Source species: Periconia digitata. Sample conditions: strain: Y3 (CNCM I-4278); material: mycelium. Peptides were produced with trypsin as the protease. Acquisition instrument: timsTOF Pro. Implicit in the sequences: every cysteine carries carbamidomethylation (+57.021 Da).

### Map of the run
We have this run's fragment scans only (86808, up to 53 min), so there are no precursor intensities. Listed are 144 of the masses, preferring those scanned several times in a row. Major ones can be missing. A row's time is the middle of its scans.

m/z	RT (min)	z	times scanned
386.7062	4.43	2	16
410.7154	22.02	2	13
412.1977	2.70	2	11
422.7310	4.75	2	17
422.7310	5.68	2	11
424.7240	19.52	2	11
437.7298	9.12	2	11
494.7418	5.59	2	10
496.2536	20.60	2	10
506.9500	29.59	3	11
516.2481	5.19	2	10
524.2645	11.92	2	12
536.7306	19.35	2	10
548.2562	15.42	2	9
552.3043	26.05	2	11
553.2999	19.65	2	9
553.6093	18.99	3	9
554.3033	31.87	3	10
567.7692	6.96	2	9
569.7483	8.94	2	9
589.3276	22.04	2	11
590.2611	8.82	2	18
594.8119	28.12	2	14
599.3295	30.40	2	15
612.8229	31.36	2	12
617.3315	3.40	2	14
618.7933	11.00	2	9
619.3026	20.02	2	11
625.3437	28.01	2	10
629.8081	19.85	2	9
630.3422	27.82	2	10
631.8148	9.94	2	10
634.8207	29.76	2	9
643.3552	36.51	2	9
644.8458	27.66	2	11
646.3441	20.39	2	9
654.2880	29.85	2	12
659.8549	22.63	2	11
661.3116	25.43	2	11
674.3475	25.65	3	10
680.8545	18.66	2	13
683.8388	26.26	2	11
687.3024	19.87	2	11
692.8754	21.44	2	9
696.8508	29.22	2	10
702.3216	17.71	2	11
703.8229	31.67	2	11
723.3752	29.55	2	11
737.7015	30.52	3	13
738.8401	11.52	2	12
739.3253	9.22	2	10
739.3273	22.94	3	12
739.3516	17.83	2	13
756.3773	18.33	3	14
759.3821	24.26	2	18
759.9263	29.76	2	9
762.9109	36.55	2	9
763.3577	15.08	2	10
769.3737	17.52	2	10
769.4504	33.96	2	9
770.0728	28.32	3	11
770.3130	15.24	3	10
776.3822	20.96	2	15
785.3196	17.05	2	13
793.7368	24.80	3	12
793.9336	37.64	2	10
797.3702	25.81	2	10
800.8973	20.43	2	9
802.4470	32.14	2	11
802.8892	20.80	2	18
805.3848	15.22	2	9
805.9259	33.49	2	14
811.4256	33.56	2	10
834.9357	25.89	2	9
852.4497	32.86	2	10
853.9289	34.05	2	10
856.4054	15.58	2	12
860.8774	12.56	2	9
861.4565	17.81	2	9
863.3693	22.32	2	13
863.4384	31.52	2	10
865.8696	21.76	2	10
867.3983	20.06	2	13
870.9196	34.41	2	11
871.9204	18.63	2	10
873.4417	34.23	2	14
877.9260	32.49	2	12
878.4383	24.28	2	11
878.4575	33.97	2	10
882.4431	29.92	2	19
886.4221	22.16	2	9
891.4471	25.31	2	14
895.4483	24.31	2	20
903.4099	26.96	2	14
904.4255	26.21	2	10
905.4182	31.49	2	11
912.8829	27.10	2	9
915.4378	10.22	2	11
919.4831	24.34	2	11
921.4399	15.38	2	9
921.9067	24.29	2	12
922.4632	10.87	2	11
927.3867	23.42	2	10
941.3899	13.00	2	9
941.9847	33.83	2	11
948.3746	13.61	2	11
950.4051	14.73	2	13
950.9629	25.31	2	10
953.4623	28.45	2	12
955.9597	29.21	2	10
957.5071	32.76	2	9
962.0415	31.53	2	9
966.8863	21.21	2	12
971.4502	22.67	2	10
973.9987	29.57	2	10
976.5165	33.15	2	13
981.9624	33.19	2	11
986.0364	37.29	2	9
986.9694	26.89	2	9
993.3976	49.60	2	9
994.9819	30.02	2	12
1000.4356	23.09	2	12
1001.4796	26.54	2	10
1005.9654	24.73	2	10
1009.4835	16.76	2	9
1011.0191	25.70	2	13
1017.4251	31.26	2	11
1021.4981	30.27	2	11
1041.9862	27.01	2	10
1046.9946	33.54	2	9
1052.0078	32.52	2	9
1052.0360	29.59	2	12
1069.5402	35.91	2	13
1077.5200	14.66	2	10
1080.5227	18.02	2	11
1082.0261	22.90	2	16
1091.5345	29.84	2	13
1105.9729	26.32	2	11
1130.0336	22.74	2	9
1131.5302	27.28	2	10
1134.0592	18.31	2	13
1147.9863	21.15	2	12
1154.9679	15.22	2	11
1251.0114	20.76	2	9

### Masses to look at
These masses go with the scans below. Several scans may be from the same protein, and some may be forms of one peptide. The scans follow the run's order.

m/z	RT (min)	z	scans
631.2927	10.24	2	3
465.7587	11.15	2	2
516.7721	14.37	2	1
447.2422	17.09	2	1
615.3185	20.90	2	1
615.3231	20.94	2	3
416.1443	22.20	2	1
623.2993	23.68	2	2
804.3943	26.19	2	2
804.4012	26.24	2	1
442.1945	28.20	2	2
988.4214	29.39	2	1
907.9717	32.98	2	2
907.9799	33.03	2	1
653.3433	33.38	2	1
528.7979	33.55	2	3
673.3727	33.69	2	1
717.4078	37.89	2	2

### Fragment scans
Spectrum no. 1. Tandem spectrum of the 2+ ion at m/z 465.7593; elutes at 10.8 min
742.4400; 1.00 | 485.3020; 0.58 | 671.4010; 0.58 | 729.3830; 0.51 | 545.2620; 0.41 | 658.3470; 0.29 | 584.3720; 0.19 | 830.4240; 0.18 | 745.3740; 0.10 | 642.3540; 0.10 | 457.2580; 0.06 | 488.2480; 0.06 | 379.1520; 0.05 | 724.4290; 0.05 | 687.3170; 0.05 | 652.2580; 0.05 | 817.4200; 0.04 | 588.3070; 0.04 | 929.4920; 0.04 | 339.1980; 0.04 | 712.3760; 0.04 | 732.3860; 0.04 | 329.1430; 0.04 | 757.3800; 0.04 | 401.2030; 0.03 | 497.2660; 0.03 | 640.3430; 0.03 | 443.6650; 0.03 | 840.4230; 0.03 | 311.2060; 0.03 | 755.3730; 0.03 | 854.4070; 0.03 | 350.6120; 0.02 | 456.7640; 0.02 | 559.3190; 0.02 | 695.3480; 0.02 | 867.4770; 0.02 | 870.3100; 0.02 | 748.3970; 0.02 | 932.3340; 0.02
Matched peaks: b4-H2O+ at 329.1430; precursor-H2O++ at 456.7640; precursor-NH3++ at 457.2580; y5+ at 485.3020; y6+ at 584.3720; y7+ at 671.4010; y8-H2O+ at 724.4290; y8+ at 742.4400
Call: STASVPAAVK
Reliability: probable
Protein: Uncharacterized protein (PDIGIT_LOCUS560, A0A9W4U2A6)

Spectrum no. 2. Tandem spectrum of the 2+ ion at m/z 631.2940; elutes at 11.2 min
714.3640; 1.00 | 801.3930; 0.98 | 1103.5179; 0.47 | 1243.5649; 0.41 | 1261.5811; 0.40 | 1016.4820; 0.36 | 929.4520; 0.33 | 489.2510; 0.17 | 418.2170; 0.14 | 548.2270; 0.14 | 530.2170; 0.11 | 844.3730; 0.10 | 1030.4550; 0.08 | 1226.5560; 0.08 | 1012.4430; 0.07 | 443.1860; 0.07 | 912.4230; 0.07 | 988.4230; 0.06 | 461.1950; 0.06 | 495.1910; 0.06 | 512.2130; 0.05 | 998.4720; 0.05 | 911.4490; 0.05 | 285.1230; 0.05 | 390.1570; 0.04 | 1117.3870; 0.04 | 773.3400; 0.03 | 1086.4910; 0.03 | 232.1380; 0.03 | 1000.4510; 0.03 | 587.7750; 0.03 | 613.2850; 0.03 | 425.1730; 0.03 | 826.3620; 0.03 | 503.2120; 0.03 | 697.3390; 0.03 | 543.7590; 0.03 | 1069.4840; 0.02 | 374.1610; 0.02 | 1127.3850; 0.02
Matched peaks: y2+ at 232.1380; int. ASSQ at 374.1610; int. SSQS at 390.1570; y3+ at 418.2170; b5-H2O+ at 443.1860; b5+ at 461.1950; y4+ at 489.2510; b6-H2O+ at 530.2170; b6+ at 548.2270; y11++ at 587.7750; y6-NH3+ at 697.3390; y6+ at 714.3640; b8+ at 773.3400; y7+ at 801.3930; b9-H2O+ at 826.3620; b9+ at 844.3730; y8-H2O+ at 911.4490; y8-NH3+ at 912.4230; y8+ at 929.4520; y9-H2O+ at 998.4720; b10-H2O+ at 1012.4430; y9+ at 1016.4820; b10+ at 1030.4550; y10-NH3+ at 1086.4910; y10+ at 1103.5179; precursor+ at 1261.5811
Call: SASSQSPQAWGR
Reliability: secure
Protein: Uncharacterized protein (PDIGIT_LOCUS560, A0A9W4U2A6)

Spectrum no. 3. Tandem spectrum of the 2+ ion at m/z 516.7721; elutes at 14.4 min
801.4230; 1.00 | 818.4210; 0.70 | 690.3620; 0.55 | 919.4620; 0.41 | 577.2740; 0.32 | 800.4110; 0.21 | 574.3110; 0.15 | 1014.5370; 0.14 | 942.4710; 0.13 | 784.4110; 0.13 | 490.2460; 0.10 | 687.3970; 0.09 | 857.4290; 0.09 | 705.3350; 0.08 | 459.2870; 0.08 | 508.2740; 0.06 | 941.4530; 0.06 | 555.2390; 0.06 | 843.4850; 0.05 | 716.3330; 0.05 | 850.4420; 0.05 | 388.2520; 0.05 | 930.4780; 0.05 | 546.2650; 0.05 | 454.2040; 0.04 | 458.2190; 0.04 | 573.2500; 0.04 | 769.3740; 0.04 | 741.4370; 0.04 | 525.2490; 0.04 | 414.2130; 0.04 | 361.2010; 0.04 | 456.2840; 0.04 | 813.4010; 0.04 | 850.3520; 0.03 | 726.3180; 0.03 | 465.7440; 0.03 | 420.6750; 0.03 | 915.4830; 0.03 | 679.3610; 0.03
Matched peaks: y3+ at 361.2010; b4+ at 456.2840; int. QLSE at 458.2190; y4+ at 490.2460; precursor-NH3++ at 508.2740; y5+ at 577.2740; y6+ at 690.3620; b7-H2O+ at 769.3740; y7-H2O+ at 800.4110; y7+ at 818.4210; y8+ at 919.4620
Call: LTQLSEDVK
Reliability: probable
Protein: Uncharacterized protein (PDIGIT_LOCUS560, A0A9W4U2A6)
Probable second peptide in the scan: VNELEGQIK, 2+, precursor 515.28. Ions: y3+ at 388.2520; y5+ at 574.3110; y6+ at 687.3970; y8+ at 930.4780

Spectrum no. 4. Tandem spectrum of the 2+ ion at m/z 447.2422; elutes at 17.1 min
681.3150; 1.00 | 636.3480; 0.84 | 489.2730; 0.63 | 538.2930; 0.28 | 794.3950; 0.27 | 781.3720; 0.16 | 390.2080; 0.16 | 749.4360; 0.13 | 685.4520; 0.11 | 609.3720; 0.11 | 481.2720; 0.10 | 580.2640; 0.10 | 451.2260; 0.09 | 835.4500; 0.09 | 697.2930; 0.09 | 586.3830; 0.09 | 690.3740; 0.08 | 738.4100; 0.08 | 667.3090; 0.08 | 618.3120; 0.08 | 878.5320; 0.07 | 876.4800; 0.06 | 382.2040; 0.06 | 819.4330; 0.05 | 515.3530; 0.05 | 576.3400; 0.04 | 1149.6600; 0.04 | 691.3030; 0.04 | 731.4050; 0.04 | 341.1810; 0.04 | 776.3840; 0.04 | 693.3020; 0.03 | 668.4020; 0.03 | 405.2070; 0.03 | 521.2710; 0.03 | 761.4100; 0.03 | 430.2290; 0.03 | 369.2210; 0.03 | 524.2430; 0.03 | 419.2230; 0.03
Matched peaks: y3+ at 390.2080; b4+ at 405.2070; y4+ at 489.2730; y5+ at 636.3480; y6+ at 749.4360; y7-NH3+ at 819.4330
Call: GSLFVTNR
Reliability: favoured
Protein: Transcription elongation factor SPT5 (PDIGIT_LOCUS9948, A0A9W4ULH2), if the peptide is right

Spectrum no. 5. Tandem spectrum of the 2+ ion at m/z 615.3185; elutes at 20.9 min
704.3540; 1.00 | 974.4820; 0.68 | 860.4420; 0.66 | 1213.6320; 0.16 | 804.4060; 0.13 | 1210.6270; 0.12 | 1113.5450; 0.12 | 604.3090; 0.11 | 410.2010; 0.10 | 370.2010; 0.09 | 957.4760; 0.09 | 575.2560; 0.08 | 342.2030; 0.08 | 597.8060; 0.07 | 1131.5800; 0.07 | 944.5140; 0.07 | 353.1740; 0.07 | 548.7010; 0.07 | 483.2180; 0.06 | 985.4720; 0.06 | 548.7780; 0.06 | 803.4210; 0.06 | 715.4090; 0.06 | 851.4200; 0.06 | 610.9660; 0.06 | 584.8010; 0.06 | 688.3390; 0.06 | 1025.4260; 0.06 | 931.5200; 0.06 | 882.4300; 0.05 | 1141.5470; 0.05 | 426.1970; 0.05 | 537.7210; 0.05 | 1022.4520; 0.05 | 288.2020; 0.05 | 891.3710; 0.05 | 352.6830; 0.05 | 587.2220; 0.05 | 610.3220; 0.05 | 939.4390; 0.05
Matched peaks: y2+ at 288.2020; y6++ at 352.6830; b5-NH3+ at 410.2010; b7-NH3+ at 610.3220; y6+ at 704.3540; y7+ at 803.4210; y8+ at 860.4420; y9+ at 974.4820; y11-NH3+ at 1113.5450
Call: VGVNGVTEADLR
Reliability: probable
Protein: Ribosomal protein L16 (PDIGIT_LOCUS12309, A0A9W4UQA0)

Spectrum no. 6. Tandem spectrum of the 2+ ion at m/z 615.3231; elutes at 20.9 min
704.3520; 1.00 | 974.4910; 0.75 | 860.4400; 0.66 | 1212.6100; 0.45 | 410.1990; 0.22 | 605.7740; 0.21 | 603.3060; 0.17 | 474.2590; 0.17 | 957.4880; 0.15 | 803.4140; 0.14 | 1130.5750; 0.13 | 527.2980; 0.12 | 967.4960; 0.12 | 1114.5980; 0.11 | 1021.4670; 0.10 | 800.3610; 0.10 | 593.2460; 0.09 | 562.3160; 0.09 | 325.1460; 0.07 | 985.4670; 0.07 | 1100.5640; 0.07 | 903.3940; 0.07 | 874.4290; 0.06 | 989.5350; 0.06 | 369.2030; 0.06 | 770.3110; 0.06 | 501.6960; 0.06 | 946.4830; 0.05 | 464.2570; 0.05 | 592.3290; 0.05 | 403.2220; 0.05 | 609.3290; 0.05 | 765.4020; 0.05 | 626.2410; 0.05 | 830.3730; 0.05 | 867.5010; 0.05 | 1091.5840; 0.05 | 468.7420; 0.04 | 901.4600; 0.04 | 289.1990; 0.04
The same precursor as scan 5 and at about the same time. Recurring here: that scan's y6+, y7+, y8+ and y9+.
Matched peaks: y3+ at 403.2220; b5-NH3+ at 410.1990; y4+ at 474.2590; y5+ at 603.3060; b7-H2O+ at 609.3290; y6+ at 704.3520; y7+ at 803.4140; y8+ at 860.4400; y9+ at 974.4910; y11+ at 1130.5750
Call: VGVNGVTEADLR
Reliability: secure
Protein: Ribosomal protein L16 (PDIGIT_LOCUS12309, A0A9W4UQA0)

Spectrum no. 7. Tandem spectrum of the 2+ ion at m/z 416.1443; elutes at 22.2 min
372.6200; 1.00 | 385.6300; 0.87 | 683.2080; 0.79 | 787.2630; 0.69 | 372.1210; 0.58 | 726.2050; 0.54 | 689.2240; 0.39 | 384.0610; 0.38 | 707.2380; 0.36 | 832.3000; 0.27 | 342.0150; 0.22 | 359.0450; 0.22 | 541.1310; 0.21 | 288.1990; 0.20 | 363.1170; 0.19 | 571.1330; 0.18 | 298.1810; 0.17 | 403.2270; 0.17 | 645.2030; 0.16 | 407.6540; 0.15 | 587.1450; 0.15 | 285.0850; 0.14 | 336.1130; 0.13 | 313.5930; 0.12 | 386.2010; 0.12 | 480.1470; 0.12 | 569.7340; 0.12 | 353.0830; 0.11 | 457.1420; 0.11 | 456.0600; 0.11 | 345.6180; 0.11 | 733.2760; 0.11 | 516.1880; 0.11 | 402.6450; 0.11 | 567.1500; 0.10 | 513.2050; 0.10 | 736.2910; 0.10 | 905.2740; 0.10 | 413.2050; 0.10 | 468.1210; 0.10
Matched peaks: none made
Call: no reliable match

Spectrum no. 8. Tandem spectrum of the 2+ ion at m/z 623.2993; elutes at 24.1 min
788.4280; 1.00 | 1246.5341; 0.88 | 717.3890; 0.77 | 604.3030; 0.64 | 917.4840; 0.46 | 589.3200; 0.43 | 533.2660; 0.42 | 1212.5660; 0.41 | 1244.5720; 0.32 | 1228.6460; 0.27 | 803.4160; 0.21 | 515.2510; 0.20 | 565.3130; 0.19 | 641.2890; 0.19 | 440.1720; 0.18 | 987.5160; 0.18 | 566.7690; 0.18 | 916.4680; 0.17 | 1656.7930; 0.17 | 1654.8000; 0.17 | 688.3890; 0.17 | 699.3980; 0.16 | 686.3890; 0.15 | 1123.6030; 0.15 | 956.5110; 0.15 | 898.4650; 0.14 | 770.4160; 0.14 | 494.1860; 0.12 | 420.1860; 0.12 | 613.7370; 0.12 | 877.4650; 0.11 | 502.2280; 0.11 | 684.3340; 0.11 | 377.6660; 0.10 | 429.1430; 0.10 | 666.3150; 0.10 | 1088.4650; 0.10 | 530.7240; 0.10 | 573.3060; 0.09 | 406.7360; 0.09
Matched peaks: y3+ at 420.1860; b4-H2O+ at 440.1720; y4-H2O+ at 515.2510; y4+ at 533.2660; y5+ at 604.3030; y6+ at 717.3890; y7-H2O+ at 770.4160; y7+ at 788.4280; y8-H2O+ at 898.4650; y8+ at 916.4680; y9+ at 987.5160
Call: EEAQALALHTY
Reliability: secure
Protein: Uncharacterized protein (PDIGIT_LOCUS560, A0A9W4U2A6)

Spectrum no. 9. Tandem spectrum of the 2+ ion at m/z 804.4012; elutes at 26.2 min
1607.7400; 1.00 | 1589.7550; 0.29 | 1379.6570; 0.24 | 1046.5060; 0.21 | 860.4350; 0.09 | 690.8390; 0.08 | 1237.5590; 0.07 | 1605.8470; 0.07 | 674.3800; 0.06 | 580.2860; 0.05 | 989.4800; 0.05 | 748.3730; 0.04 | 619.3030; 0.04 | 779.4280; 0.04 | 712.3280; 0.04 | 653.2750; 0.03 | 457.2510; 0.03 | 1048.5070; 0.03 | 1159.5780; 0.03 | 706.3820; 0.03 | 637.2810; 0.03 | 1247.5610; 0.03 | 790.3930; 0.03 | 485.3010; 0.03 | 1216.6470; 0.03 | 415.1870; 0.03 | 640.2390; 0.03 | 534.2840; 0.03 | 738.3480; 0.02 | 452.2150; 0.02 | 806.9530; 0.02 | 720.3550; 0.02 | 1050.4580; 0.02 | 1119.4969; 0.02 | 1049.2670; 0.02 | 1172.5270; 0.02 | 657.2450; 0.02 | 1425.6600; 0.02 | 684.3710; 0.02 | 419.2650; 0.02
Matched peaks: y12++ at 580.2860; b6+ at 619.3030; y7+ at 674.3800; y9+ at 860.4350; y10+ at 989.4800; y11+ at 1046.5060; b11+ at 1119.4969; y12+ at 1159.5780; b12-H2O+ at 1172.5270; y14+ at 1379.6570
Call: LDYGLGEDANAATVAK
Reliability: probable
Protein: Transcription elongation factor SPT5 (PDIGIT_LOCUS9948, A0A9W4ULH2)

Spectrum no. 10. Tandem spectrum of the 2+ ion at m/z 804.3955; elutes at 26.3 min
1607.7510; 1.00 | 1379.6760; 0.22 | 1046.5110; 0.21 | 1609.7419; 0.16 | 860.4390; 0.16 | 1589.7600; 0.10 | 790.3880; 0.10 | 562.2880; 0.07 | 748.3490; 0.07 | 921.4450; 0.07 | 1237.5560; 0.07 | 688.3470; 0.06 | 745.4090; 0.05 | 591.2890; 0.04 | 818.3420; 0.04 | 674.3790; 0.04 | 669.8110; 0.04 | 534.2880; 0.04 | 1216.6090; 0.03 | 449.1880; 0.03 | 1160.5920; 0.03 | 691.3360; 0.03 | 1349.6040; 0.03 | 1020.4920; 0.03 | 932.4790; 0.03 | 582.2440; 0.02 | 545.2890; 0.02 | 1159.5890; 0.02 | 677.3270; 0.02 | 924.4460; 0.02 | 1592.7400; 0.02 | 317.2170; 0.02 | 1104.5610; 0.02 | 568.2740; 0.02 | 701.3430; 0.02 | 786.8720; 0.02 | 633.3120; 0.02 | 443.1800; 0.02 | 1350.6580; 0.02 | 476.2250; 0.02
The same precursor as scan 9 and at about the same time. The peaks in common include scan 9's y7+, y9+, y11+, y12+ and y14+.
Matched peaks: y3+ at 317.2170; a5+ at 534.2880; b5+ at 562.2880; y7+ at 674.3790; y8+ at 745.4090; b7+ at 748.3490; y9+ at 860.4390; y11+ at 1046.5110; y12+ at 1159.5890; y12+ 13C at 1160.5920; y13+ at 1216.6090; y14+ at 1379.6760
Call: LDYGLGEDANAATVAK
Reliability: secure
Protein: Transcription elongation factor SPT5 (PDIGIT_LOCUS9948, A0A9W4ULH2)

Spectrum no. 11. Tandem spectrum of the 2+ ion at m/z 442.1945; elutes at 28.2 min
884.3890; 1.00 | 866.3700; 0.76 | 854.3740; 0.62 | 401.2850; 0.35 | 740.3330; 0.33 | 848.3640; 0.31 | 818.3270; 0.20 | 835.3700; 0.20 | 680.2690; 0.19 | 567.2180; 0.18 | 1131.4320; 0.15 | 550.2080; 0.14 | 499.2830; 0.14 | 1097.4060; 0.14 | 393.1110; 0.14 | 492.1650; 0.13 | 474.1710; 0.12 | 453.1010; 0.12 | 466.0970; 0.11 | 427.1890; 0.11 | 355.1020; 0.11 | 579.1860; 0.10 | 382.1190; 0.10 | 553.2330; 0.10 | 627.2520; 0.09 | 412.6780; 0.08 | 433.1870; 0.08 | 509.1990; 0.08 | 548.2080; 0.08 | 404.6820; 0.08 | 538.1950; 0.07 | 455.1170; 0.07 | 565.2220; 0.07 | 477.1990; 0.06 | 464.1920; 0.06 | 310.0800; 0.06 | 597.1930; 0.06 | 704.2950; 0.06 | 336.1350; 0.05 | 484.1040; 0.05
Matched peaks: none made
Call: unidentified

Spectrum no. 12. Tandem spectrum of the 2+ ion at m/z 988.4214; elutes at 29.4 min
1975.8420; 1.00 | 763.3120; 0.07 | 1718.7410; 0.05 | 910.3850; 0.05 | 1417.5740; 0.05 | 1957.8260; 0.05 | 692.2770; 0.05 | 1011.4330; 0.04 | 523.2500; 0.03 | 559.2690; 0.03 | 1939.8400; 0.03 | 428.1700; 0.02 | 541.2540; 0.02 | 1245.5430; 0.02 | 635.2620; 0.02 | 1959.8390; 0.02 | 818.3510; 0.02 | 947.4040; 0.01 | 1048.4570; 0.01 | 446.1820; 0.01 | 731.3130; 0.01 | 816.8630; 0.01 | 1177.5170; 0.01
Matched peaks: b4-H2O+ at 428.1700; b4+ at 446.1820; b5-H2O+ at 541.2540; b5+ at 559.2690; y5+ at 635.2620; y6+ at 692.2770; b7+ at 731.3130; y7+ at 763.3120; b8+ at 818.3510; y8+ at 910.3850; b9-H2O+ at 947.4040; y9+ at 1011.4330; b10-H2O+ at 1048.4570; y11+ at 1245.5430; y13+ at 1417.5740; y16+ at 1718.7410; precursor+ at 1975.8420
Call: EQSTIGDSFTFAGSDEER
Reliability: secure
Protein: Uncharacterized protein (PDIGIT_LOCUS560, A0A9W4U2A6)

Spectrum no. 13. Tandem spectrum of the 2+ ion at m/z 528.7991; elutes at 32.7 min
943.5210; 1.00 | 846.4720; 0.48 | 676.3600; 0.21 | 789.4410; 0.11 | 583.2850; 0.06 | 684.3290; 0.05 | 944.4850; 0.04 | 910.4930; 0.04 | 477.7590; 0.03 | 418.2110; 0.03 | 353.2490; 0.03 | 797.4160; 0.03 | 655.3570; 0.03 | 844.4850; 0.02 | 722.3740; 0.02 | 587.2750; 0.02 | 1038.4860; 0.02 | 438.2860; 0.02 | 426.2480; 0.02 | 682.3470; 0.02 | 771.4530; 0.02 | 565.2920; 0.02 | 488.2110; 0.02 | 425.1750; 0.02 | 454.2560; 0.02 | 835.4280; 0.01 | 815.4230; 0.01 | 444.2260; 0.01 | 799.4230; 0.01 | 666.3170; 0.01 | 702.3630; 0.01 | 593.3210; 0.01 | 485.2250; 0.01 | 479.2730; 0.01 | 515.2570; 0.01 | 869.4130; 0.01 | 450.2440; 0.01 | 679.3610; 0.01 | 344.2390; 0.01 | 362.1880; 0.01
Matched peaks: int. PGLWE at 583.2850; y5+ at 676.3600; int. PGLWET at 684.3290; y6-H2O+ at 771.4530; y6+ at 789.4410; b7+ at 797.4160; y7+ at 846.4720; b8+ at 910.4930; y8+ at 943.5210
Call: LPGLWETIK
Reliability: secure
Protein: Ribosomal protein L16 (PDIGIT_LOCUS12309, A0A9W4UQA0)

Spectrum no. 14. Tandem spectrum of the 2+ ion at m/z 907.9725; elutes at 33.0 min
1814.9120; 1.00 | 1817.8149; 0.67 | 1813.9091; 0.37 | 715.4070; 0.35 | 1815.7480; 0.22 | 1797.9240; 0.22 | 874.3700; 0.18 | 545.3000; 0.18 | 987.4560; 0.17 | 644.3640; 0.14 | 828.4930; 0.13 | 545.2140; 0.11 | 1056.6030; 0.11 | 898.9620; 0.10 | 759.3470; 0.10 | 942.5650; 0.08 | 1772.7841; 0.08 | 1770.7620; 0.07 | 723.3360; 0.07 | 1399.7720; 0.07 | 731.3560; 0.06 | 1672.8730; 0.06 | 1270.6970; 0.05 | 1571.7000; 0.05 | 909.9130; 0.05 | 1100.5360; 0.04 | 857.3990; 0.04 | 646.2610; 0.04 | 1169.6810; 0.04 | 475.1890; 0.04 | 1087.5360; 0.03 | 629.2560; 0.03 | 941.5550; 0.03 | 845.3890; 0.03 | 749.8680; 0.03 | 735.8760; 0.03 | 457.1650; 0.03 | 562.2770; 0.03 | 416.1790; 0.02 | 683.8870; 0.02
Matched peaks: b5+ at 416.1790; b6+ at 545.2140; y5+ at 545.3000; y6+ at 644.3640; b7+ at 646.2610; y7+ at 715.4070; a8+ at 731.3560; b8+ at 759.3470; y8+ at 828.4930; b9+ at 874.3700; precursor-H2O++ at 898.9620; y9+ at 941.5550; b10+ at 987.4560; y10+ at 1056.6030; b11+ at 1100.5360; y11+ at 1169.6810; y13+ at 1399.7720; y16+ at 1672.8730
Call: AADGTETLDLIAVQAAQK
Reliability: secure
Protein: Transcription elongation factor SPT5 (PDIGIT_LOCUS9948, A0A9W4ULH2)

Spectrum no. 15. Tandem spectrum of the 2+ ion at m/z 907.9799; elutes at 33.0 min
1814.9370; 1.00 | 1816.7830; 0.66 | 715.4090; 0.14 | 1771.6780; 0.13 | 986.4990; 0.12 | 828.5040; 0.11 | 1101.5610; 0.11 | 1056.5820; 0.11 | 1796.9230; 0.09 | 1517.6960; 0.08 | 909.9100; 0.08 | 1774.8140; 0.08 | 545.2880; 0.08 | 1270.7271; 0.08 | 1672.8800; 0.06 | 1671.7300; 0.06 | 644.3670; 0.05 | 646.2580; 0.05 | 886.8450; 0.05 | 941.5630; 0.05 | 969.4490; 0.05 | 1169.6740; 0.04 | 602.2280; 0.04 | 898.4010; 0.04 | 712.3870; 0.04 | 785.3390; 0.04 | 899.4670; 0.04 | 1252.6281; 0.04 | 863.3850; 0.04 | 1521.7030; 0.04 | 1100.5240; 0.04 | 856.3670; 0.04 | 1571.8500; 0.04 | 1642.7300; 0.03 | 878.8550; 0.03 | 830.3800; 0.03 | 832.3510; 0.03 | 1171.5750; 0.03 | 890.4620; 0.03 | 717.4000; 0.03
Same precursor as scan 14 and at about the same time. The peaks in common include scan 14's b11+, y6+, y7+, y8+, y9+, y10+, y11+ and y16+.
Matched peaks: y6+ at 644.3670; b7+ at 646.2580; y7+ at 715.4090; y8+ at 828.5040; b9-H2O+ at 856.3670; precursor-NH3++ at 899.4670; y9+ at 941.5630; b10-H2O+ at 969.4490; y10+ at 1056.5820; b11+ at 1100.5240; y11+ at 1169.6740; b12+ at 1171.5750; b13-H2O+ at 1252.6281; y12+ at 1270.7271; y16+ at 1672.8800; precursor+ at 1814.9370
Call: AADGTETLDLIAVQAAQK
Reliability: probable
Protein: Transcription elongation factor SPT5 (PDIGIT_LOCUS9948, A0A9W4ULH2)

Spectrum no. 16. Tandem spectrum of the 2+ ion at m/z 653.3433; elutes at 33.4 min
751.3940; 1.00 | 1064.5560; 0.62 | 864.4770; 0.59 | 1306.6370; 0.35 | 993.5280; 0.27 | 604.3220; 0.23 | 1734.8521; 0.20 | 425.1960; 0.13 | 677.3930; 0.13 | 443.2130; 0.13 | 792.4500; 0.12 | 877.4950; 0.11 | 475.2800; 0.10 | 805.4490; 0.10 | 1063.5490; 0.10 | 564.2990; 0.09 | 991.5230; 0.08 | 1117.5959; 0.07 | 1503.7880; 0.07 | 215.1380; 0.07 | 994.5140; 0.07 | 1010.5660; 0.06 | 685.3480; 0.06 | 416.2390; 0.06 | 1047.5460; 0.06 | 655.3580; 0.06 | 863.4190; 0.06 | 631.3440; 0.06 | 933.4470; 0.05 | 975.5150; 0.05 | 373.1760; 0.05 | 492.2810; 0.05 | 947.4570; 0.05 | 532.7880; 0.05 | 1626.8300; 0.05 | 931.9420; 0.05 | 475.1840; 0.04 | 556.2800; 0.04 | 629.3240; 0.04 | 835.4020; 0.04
Matched peaks: none made
Call: no reliable match

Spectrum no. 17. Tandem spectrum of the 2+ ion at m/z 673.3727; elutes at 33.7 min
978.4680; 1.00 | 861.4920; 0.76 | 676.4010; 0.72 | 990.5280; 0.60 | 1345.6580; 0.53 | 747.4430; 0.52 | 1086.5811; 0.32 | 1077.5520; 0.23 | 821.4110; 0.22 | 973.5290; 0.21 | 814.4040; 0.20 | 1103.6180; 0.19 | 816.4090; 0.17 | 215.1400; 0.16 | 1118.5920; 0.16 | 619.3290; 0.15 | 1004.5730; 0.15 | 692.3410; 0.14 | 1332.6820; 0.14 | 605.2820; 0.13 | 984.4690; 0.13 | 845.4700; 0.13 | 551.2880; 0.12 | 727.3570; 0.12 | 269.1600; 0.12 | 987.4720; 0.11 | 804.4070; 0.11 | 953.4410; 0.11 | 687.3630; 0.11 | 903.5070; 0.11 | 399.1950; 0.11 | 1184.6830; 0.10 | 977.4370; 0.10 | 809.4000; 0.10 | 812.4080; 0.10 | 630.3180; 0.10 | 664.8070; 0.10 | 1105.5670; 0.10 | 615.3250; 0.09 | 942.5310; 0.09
Matched peaks: a2+ at 215.1400; y6+ at 676.4010; b7+ at 727.3570; y7+ at 747.4430; b8-NH3+ at 809.4000; y8+ at 861.4920; y9+ at 990.5280; y10-NH3+ at 1086.5811; y10+ at 1103.6180
Call: ELLENAGVFVVR
Reliability: secure
Protein: Transcription elongation factor SPT5 (PDIGIT_LOCUS9948, A0A9W4ULH2)

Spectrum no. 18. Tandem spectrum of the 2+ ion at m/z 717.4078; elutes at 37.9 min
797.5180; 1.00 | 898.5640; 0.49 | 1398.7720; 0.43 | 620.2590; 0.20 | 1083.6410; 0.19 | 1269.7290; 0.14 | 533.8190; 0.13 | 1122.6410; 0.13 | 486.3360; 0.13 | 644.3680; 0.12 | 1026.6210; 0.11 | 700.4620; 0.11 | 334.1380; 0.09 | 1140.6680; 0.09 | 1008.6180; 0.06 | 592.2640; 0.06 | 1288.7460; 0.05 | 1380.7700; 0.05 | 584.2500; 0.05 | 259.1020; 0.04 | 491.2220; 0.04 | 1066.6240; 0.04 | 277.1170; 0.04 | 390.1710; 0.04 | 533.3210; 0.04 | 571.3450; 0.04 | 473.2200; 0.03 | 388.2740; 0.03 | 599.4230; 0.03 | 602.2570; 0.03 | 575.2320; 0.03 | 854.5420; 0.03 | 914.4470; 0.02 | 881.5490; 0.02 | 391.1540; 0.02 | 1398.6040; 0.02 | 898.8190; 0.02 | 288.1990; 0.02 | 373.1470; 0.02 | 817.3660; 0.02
Matched peaks: none made
Call: no confident match

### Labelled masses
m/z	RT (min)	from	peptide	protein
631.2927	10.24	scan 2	SASSQSPQAWGR	Uncharacterized protein (A0A9W4U2A6)
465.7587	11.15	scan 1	STASVPAAVK	Uncharacterized protein (A0A9W4U2A6)
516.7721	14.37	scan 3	LTQLSEDVK	Uncharacterized protein (A0A9W4U2A6)
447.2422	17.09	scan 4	GSLFVTNR (uncertain)	Transcription elongation factor SPT5 (A0A9W4ULH2), if the peptide is right
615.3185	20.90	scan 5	VGVNGVTEADLR	Ribosomal protein L16 (A0A9W4UQA0)
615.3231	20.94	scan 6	VGVNGVTEADLR	Ribosomal protein L16 (A0A9W4UQA0)
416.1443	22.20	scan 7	unlabelled	-
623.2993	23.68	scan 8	EEAQALALHTY	Uncharacterized protein (A0A9W4U2A6)
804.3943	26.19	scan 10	LDYGLGEDANAATVAK	Transcription elongation factor SPT5 (A0A9W4ULH2)
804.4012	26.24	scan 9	LDYGLGEDANAATVAK	Transcription elongation factor SPT5 (A0A9W4ULH2)
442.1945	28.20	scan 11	unlabelled	-
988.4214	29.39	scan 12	EQSTIGDSFTFAGSDEER	Uncharacterized protein (A0A9W4U2A6)
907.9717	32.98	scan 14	AADGTETLDLIAVQAAQK	Transcription elongation factor SPT5 (A0A9W4ULH2)
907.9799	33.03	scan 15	AADGTETLDLIAVQAAQK	Transcription elongation factor SPT5 (A0A9W4ULH2)
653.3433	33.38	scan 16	unlabelled	-
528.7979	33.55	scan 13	LPGLWETIK	Ribosomal protein L16 (A0A9W4UQA0)
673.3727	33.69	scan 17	ELLENAGVFVVR	Transcription elongation factor SPT5 (A0A9W4ULH2)
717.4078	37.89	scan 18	unlabelled	-

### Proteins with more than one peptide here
- Scans 1, 2, 3, 8 and 12: 5 peptides of Uncharacterized protein (PDIGIT_LOCUS560, A0A9W4U2A6). These scans cover residues 77-87, 166-175, 180-188, 270-281 and 346-363 of its 394 residues.
- Scans 5, 6 and 13: 2 peptides of Ribosomal protein L16 (PDIGIT_LOCUS12309, A0A9W4UQA0). These scans cover residues 188-196 and 208-219 of its 238 residues.
- Scans 9, 10, 14, 15 and 17: 3 peptides of Transcription elongation factor SPT5 (PDIGIT_LOCUS9948, A0A9W4ULH2). These scans cover residues 322-337, 419-436 and 652-663 of its 992 residues. Scan 4 may belong here too.